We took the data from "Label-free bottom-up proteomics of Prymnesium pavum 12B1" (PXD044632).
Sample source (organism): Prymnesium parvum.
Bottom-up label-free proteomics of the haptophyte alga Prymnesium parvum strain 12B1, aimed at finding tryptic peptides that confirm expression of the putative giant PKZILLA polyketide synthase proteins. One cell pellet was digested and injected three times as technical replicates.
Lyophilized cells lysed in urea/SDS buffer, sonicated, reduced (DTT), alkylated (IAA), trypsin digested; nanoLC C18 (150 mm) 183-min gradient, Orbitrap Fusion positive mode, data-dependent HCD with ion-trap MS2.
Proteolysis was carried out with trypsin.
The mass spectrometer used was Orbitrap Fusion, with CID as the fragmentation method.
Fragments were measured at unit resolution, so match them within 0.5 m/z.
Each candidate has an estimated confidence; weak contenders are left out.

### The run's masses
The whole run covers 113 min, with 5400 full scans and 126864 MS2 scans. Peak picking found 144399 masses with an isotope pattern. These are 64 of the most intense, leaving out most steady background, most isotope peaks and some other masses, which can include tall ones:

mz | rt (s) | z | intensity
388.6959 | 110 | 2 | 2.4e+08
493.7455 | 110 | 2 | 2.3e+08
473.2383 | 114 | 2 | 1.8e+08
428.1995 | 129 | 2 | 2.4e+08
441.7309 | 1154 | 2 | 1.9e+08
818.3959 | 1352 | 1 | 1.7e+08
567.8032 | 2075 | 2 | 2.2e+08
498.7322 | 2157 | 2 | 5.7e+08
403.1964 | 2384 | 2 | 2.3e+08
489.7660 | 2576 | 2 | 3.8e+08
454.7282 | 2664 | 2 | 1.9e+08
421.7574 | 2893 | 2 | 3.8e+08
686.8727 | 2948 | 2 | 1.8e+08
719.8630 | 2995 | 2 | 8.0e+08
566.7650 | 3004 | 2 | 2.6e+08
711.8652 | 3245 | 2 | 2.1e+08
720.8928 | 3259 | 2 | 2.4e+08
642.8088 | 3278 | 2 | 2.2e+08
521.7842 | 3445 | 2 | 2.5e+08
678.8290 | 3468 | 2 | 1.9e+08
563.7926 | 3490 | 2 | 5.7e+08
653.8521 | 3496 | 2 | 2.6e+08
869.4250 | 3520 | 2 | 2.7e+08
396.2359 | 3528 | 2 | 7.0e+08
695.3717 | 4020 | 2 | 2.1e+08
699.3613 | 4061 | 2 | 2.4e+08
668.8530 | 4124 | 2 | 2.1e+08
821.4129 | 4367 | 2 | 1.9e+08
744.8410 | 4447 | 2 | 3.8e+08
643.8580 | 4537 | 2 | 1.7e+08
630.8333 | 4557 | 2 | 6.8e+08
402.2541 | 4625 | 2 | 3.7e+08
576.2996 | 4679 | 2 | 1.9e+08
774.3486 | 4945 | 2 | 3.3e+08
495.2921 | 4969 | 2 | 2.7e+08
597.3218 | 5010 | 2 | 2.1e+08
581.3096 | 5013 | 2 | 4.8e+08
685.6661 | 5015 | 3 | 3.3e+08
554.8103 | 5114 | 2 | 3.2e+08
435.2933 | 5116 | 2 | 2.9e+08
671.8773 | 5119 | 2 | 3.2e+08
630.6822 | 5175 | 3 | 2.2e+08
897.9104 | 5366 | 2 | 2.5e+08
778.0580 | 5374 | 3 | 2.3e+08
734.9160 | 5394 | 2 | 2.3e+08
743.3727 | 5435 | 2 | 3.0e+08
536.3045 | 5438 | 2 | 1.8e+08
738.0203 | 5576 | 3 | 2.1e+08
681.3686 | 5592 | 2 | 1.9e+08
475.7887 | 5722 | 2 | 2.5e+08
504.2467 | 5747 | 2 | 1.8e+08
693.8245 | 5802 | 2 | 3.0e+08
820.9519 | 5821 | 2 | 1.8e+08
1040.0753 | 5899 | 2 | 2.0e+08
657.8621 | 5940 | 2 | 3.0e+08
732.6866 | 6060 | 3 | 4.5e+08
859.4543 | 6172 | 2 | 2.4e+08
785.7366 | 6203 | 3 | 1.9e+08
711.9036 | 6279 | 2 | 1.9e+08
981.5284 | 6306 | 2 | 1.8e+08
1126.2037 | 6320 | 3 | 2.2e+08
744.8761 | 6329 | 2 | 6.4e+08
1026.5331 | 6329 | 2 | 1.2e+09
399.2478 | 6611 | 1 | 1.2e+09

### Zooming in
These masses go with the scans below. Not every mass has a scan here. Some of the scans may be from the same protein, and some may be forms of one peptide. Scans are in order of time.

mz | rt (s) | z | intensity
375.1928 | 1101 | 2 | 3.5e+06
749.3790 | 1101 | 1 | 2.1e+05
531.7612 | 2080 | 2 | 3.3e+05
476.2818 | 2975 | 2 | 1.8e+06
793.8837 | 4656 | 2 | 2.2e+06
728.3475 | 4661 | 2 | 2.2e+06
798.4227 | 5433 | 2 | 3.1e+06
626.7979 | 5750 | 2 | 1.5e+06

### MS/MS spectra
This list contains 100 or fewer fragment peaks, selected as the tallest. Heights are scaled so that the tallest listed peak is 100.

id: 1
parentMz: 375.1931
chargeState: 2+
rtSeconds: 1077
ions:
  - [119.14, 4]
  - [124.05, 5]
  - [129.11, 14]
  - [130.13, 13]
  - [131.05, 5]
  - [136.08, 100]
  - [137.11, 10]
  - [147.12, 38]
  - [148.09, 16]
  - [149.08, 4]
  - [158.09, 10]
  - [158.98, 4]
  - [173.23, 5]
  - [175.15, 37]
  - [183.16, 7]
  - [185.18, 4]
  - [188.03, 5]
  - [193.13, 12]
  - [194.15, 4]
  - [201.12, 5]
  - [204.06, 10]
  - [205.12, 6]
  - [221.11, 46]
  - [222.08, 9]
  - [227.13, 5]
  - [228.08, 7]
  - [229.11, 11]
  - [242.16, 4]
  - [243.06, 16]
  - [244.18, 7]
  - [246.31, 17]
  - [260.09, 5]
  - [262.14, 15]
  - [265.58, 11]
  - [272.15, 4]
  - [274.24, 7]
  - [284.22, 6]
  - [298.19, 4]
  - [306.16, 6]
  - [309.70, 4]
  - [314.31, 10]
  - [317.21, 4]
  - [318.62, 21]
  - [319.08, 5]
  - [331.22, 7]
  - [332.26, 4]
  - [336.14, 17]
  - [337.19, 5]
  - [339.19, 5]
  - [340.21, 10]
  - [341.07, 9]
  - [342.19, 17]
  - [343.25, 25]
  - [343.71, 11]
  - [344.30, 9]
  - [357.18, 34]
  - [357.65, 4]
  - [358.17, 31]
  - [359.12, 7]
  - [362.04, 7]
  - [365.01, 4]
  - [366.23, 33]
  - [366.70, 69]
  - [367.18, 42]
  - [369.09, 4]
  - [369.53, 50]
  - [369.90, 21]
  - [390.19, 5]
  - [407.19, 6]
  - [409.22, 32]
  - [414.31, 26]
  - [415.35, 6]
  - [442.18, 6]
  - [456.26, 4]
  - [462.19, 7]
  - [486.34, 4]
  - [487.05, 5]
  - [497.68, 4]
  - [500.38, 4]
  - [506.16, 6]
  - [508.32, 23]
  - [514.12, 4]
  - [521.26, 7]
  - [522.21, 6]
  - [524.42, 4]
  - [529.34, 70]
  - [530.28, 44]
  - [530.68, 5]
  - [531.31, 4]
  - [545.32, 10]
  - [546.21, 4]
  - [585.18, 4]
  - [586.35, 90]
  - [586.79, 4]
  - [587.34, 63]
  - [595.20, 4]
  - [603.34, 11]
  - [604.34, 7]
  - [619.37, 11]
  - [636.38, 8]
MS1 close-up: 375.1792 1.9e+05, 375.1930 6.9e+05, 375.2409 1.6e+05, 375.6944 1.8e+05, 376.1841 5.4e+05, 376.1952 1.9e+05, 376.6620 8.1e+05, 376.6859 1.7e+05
Assignment: YGDAPVK
Match probability: 99%
Runners-up: none
From: Acetyl-coenzyme A synthetase (AB1Y20_011874, A0AB34IKA5)
Assigned peaks: 129.11 y(1)-H2O, 147.12 y(1), 193.13 a(2), 221.11 b(2), 246.31 y(2), 336.14 b(3), 343.25 y(3), 366.23 prec-H2O^2, 407.19 b(4), 414.31 y(4), 415.35 y(4) M+1, 529.34 y(5), 586.35 y(6), 603.34 b(6)

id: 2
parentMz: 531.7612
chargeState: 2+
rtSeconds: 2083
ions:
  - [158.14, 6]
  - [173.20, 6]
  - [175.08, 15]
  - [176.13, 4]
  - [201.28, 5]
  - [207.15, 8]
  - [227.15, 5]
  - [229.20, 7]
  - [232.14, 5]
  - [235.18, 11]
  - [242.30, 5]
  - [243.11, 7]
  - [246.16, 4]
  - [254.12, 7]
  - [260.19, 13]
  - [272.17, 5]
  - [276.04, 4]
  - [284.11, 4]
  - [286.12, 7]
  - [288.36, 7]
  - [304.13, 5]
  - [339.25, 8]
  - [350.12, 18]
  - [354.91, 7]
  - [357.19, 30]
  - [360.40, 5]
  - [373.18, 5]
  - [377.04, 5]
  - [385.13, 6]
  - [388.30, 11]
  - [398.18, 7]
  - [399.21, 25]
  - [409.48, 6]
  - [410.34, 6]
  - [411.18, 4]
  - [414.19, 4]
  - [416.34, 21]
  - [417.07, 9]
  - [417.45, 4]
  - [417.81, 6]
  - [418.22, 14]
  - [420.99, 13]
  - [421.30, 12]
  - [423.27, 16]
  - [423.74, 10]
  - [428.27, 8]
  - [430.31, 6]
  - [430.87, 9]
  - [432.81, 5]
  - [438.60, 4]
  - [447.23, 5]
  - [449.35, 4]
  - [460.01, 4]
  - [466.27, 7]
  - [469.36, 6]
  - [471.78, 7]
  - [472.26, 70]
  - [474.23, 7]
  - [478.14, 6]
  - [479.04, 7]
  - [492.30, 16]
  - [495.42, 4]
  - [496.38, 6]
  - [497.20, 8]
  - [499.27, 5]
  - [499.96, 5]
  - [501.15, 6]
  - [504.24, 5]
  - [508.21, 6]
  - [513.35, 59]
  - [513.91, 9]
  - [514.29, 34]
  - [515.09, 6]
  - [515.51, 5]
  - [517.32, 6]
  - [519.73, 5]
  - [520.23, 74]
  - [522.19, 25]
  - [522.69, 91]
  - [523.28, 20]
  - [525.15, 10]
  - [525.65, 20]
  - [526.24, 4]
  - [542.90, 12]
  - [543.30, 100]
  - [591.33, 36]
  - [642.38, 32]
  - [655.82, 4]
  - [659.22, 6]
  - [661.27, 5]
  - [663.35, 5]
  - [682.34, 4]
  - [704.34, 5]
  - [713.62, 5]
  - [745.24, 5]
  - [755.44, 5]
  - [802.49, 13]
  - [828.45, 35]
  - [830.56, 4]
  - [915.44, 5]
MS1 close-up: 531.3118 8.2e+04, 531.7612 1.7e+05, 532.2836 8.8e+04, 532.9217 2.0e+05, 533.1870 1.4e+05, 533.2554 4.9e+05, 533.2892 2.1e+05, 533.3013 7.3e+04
Assignment: AYDAVAPAER
Match probability: 99%
Runners-up: none
From: SEC7 domain-containing protein (AB1Y20_004083, A0AB34J6L8)
Assigned peaks: 158.14 y(1)-NH3, 175.08 y(1), 207.15 a(2), 235.18 b(2), 286.12 y(2)-H2O, 304.13 y(2), 350.12 b(3), 357.19 y(3)-H2O or y(7)^2, 421.30 b(4), 472.26 y(4), 492.30 a(5), 520.23 b(5), 522.69 prec-H2O^2, 543.30 y(5), 591.33 b(6), 642.38 y(6), 828.45 y(8)

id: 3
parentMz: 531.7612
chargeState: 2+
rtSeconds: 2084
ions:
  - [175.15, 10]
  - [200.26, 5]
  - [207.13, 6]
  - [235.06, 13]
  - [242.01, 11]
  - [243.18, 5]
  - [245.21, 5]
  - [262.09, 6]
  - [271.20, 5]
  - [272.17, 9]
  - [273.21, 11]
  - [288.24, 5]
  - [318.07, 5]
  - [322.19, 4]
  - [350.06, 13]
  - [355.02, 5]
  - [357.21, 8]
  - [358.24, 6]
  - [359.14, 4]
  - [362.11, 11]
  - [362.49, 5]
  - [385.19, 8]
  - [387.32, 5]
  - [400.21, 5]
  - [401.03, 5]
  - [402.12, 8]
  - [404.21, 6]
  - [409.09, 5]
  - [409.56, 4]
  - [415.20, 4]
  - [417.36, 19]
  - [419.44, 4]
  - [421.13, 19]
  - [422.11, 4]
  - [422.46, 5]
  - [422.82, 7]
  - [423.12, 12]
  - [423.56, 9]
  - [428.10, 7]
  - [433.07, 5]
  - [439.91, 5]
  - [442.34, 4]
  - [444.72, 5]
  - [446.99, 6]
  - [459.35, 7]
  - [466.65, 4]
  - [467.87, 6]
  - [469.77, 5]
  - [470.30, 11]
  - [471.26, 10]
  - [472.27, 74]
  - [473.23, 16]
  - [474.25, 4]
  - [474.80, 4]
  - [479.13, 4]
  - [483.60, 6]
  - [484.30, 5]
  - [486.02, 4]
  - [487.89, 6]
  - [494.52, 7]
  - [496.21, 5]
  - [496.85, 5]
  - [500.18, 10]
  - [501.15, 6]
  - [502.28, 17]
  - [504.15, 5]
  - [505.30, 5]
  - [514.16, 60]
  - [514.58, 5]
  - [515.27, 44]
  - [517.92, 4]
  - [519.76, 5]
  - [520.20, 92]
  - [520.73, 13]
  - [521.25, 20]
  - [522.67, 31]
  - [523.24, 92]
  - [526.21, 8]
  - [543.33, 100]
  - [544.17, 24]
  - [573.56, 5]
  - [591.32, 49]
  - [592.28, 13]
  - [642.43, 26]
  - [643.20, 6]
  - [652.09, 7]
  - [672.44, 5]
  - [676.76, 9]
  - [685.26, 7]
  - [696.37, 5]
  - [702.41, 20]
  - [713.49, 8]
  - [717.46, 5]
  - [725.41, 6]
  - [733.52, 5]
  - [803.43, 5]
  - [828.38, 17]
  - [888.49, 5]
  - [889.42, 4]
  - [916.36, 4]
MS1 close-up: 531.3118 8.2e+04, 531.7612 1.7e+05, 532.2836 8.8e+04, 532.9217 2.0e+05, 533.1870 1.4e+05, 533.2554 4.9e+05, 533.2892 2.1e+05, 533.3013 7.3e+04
Same precursor as scan 2 and at about the same time. Recurring here: scan 2's b(4), b(5), b(6), y(1), y(4), y(5), y(6) and y(8).
Assignment: AYDAVAPAER
Match probability: 99%
Runners-up: none
From: SEC7 domain-containing protein (AB1Y20_004083, A0AB34J6L8)
Assigned peaks: 175.15 y(1), 207.13 a(2), 235.06 b(2), 272.17 y(5)^2, 350.06 b(3), 421.13 b(4), 422.11 b(4) M+1, 472.27 y(4), 473.23 y(4) M+1, 502.28 b(5)-H2O, 520.20 b(5), 523.24 prec-H2O^2, 526.21 y(5)-NH3, 543.33 y(5), 544.17 y(5) M+1, 591.32 b(6), 592.28 b(6) M+1, 642.43 y(6), 696.37 y(7)-NH3, 828.38 y(8), 888.49 b(9)

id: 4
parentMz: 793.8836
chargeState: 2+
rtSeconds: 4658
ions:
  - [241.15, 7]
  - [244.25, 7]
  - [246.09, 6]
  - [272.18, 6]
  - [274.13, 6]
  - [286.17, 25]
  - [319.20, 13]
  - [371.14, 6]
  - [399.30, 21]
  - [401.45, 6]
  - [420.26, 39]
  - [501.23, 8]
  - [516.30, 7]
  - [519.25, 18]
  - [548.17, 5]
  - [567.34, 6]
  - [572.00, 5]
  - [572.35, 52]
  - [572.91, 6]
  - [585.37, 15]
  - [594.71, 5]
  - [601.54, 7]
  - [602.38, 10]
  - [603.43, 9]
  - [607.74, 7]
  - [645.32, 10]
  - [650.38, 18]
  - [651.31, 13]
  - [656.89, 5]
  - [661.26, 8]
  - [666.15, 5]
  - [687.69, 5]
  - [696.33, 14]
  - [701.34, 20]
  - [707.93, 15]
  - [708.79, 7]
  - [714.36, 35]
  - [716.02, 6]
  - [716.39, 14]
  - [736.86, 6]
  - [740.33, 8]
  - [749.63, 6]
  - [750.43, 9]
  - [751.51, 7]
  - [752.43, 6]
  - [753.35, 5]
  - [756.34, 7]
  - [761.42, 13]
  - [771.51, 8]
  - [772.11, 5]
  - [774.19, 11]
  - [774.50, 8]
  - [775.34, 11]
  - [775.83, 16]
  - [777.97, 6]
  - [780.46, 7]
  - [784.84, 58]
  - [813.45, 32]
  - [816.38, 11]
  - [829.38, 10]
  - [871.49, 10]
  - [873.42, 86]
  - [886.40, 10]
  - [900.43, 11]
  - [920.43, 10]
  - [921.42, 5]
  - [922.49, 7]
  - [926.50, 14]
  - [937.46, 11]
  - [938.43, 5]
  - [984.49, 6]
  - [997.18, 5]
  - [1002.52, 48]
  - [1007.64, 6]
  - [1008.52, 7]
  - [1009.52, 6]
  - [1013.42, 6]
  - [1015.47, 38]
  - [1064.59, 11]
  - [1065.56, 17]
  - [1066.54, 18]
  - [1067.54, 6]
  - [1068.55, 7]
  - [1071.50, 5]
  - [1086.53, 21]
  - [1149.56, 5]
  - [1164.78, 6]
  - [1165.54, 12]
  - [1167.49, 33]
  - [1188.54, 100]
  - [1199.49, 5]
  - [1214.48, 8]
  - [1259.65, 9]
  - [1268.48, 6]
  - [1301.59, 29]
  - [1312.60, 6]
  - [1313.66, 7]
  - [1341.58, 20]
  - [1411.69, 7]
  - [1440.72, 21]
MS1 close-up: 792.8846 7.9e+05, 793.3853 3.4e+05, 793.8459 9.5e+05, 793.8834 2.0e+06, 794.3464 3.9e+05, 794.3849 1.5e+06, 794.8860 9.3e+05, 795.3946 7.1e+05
Assignment: TAIIWEGDEPNDVK
Match probability: 99%
Runners-up: none
From: Acetyl-coenzyme A synthetase (AB1Y20_011874, A0AB34IKA5)
Assigned peaks: 246.09 y(2), 286.17 b(3), 399.30 b(4), 567.34 b(5)-H2O, 572.35 y(5), 585.37 b(5), 696.33 b(6)-H2O, 701.34 y(6), 707.93 y(12)^2, 714.36 b(6), 771.51 b(7), 784.84 prec-H2O^2, 816.38 y(7), 873.42 y(8), 886.40 b(8), 984.49 y(9)-H2O, 1002.52 y(9), 1015.47 b(9), 1188.54 y(10), 1301.59 y(11), 1313.66 a(12), 1341.58 b(12), 1440.72 b(13)

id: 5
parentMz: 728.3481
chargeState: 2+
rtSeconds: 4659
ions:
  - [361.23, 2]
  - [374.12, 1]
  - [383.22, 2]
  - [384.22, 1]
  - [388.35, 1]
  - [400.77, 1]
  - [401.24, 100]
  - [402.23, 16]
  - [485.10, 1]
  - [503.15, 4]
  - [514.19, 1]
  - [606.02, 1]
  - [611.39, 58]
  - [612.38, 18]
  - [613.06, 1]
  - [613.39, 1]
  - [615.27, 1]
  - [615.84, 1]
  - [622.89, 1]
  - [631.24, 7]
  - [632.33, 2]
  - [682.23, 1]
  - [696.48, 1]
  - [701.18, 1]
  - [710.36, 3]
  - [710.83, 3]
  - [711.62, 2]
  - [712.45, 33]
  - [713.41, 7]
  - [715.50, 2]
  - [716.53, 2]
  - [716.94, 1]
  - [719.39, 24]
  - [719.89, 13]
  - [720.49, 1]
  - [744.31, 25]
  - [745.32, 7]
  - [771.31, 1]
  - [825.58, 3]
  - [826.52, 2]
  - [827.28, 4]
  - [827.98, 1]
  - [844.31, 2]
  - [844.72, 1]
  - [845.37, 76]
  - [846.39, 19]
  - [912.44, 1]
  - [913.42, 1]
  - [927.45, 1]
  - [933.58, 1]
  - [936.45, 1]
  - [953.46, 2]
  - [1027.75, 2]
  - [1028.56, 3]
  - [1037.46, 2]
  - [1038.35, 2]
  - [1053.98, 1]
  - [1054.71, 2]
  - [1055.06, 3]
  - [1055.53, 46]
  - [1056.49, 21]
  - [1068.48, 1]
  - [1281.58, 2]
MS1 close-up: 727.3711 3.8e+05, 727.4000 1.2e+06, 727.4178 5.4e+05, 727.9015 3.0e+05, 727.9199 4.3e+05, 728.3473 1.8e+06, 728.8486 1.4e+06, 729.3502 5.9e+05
Assignment: [Acetyl]-SEEDQLTPIPER
Match probability: 99%
Runners-up: none
From: Acetyl-coenzyme A synthetase (AB1Y20_011874, A0AB34IKA5)
Assigned peaks: 401.24 y(3), 402.23 y(3) M+1, 503.15 b(4), 611.39 y(5), 612.38 y(5) M+1, 631.24 b(5), 632.33 b(5) M+1, 712.45 y(6), 713.41 y(6) M+1, 719.39 prec-H2O^2, 744.31 b(6), 745.32 b(6) M+1, 825.58 y(7), 826.52 y(7) M+1, 827.28 b(7)-H2O, 845.37 b(7), 846.39 b(7) M+1, 1055.53 b(9), 1056.49 b(9) M+1, 1281.58 b(11)

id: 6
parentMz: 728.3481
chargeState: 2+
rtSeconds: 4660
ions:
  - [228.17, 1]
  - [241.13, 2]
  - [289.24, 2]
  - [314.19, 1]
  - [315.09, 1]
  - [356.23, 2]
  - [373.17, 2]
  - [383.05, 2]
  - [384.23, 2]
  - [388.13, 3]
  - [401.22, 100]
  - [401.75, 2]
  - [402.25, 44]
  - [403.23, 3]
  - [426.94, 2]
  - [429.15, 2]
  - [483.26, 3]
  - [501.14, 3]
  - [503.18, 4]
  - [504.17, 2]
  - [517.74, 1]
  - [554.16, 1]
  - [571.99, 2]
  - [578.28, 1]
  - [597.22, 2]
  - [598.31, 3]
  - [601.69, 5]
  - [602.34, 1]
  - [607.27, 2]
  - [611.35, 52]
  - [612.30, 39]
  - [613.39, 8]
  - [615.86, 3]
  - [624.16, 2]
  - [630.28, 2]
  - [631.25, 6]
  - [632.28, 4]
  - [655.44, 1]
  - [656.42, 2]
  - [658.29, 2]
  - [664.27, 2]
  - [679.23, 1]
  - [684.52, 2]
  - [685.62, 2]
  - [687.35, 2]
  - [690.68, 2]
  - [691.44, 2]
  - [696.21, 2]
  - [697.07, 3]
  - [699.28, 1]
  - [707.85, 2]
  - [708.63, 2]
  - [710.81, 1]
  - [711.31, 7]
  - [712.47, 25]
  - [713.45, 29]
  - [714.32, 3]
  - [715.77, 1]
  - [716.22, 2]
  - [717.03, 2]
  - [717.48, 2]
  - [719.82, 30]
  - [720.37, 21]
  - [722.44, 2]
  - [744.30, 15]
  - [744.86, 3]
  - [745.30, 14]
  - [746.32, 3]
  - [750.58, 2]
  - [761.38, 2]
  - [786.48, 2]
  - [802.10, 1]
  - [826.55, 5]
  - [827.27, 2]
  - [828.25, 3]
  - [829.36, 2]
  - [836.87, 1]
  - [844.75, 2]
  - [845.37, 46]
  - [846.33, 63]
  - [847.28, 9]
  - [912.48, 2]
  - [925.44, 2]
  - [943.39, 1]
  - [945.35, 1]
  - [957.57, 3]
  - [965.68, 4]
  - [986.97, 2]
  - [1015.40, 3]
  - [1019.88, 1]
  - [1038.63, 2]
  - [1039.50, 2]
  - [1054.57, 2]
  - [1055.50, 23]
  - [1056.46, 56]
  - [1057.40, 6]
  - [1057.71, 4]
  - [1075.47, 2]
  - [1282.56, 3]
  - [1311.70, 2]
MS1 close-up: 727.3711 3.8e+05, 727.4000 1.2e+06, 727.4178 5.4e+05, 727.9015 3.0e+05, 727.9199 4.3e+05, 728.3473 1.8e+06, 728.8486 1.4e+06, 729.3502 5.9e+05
Same precursor as scan 5 and at about the same time. Shared peaks include that scan's b(4), b(5), b(6), b(7), b(9), y(3), y(5) and y(6).
Assignment: [Acetyl]-SEEDQLTPIPER
Match probability: 99%
Runners-up: none
From: Acetyl-coenzyme A synthetase (AB1Y20_011874, A0AB34IKA5)
Assigned peaks: 388.13 b(3), 401.22 y(3), 503.18 b(4), 611.35 y(5), 631.25 b(5), 712.47 y(6), 719.82 prec-H2O^2, 744.30 b(6), 828.25 b(7)-NH3, 845.37 b(7), 925.44 b(8)-NH3, 1055.50 b(9)

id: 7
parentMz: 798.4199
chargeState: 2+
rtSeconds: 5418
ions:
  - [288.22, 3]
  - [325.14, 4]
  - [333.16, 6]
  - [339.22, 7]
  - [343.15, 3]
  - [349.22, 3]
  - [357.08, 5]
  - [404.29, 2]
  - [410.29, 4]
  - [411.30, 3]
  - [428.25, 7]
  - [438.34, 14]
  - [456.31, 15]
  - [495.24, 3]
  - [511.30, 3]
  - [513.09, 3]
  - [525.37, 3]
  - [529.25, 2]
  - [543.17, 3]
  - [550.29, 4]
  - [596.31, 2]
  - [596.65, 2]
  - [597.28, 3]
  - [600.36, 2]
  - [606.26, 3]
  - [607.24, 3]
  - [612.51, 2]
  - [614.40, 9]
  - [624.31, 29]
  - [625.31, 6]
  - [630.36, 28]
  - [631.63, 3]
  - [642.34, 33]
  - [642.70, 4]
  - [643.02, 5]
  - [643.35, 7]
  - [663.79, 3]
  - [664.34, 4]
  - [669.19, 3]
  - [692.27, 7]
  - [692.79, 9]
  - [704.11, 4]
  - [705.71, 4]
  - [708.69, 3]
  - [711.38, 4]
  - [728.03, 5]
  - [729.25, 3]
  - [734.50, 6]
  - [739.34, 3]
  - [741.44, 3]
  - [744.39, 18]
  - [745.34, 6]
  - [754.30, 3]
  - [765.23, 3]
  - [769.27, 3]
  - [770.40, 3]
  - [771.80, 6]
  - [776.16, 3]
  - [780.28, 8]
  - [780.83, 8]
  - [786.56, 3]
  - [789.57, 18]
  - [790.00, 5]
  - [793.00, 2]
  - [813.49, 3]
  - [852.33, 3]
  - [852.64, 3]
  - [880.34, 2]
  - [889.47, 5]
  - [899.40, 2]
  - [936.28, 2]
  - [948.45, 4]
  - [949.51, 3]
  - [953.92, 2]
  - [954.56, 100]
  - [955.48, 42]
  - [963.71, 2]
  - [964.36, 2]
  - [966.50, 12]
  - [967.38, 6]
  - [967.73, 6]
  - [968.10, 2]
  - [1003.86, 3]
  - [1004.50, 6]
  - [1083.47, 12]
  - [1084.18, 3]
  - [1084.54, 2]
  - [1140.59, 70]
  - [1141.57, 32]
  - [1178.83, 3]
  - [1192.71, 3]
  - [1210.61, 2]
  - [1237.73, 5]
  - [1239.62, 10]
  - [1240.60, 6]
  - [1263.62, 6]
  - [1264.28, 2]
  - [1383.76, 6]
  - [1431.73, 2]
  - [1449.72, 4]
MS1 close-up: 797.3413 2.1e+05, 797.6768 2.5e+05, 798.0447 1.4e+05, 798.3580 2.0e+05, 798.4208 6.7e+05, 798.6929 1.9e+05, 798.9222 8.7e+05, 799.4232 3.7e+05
Assignment: VLGSVGEPINPEAWK
Match probability: 99%
Runners-up: none
From: Acetyl-coenzyme A synthetase (AB1Y20_011874, A0AB34IKA5)
Assigned peaks: 333.16 y(2), 339.22 b(4)-H2O, 404.29 y(3), 428.25 a(5), 438.34 b(5)-H2O, 456.31 b(5), 495.24 b(6)-H2O, 614.40 a(7), 624.31 b(7)-H2O, 625.31 b(7)-H2O M+1, 630.36 y(5), 642.34 b(7), 692.79 y(13)^2, 711.38 a(8), 739.34 b(8), 744.39 y(6), 745.34 y(6) M+1, 789.57 prec-H2O^2, 852.64 b(9), 948.45 b(10)-H2O, 954.56 y(8), 955.48 y(8) M+1, 966.50 b(10), 967.38 b(10) M+1, 1083.47 y(9), 1140.59 y(10), 1141.57 y(10) M+1, 1192.71 b(12), 1239.62 y(11), 1240.60 y(11) M+1, 1263.62 b(13), 1383.76 y(13), 1431.73 b(14)-H2O, 1449.72 b(14)

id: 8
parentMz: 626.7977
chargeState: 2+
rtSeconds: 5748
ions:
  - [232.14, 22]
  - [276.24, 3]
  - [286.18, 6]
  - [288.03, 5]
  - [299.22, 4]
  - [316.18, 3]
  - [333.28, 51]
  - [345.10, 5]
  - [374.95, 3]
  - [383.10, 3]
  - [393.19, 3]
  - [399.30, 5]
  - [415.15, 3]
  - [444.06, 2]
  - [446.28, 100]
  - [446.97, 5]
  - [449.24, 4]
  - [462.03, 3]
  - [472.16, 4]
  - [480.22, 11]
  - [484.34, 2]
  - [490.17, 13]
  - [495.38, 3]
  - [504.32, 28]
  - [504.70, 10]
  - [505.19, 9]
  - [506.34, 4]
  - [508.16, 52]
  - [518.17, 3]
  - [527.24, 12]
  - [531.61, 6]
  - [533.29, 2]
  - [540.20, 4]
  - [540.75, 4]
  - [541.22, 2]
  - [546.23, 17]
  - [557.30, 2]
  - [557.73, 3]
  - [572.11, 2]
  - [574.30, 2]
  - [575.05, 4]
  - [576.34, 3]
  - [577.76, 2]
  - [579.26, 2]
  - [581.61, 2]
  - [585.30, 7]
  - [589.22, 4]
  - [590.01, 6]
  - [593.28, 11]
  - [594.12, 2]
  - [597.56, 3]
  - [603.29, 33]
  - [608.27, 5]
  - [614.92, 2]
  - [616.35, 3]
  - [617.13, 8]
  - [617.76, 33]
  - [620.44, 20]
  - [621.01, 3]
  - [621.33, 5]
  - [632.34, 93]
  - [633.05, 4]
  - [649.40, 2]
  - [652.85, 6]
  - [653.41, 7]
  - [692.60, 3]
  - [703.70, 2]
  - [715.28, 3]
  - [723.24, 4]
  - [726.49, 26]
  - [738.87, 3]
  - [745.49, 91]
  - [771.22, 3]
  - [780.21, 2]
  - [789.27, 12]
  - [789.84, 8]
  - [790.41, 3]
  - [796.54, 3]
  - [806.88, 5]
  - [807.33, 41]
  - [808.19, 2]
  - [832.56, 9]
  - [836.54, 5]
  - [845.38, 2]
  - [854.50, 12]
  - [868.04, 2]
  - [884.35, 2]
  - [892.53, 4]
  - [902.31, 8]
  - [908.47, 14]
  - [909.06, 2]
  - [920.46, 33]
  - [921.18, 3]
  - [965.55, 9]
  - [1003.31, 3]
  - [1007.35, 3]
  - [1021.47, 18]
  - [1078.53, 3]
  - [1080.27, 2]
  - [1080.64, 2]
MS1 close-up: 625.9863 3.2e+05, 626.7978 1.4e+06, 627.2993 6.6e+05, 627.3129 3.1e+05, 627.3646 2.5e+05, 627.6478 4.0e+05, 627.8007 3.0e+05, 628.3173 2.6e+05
Assignment: DGDGYLWITGR
Match probability: 99%
Runners-up: none
From: Acetyl-coenzyme A synthetase (AB1Y20_011874, A0AB34IKA5)
Assigned peaks: 232.14 y(2), 288.03 b(3), 316.18 y(3)-NH3, 333.28 y(3), 345.10 b(4), 446.28 y(4), 480.22 a(5), 490.17 b(5)-H2O, 508.16 b(5), 593.28 a(6), 603.29 b(6)-H2O, 617.76 prec-H2O^2, 632.34 y(5), 745.49 y(6), 789.27 b(7)-H2O, 807.33 b(7), 808.19 b(7) M+1, 902.31 b(8)-H2O, 908.47 y(7), 920.46 b(8), 965.55 y(8), 1021.47 b(9), 1078.53 b(10), 1080.64 y(9)

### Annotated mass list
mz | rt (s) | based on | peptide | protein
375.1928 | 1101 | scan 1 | YGDAPVK | Acetyl-coenzyme A synthetase (A0AB34IKA5)
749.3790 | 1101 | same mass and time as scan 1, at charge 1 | YGDAPVK | Acetyl-coenzyme A synthetase (A0AB34IKA5)
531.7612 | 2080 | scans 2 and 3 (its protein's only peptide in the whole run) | AYDAVAPAER | SEC7 domain-containing protein (A0AB34J6L8) (rests on one peptide)
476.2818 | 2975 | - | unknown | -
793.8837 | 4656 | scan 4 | TAIIWEGDEPNDVK | Acetyl-coenzyme A synthetase (A0AB34IKA5)
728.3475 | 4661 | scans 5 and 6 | [Acetyl]-SEEDQLTPIPER | Acetyl-coenzyme A synthetase (A0AB34IKA5)
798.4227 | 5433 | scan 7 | VLGSVGEPINPEAWK | Acetyl-coenzyme A synthetase (A0AB34IKA5)
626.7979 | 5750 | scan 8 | DGDGYLWITGR | Acetyl-coenzyme A synthetase (A0AB34IKA5)

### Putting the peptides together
- Scans 1, 4, 5, 6, 7 and 8: 5 peptides of Acetyl-coenzyme A synthetase (AB1Y20_011874, A0AB34IKA5). These scans cover residues 2-13, 91-104, 365-371, 380-394 and 505-515 of its 651 residues.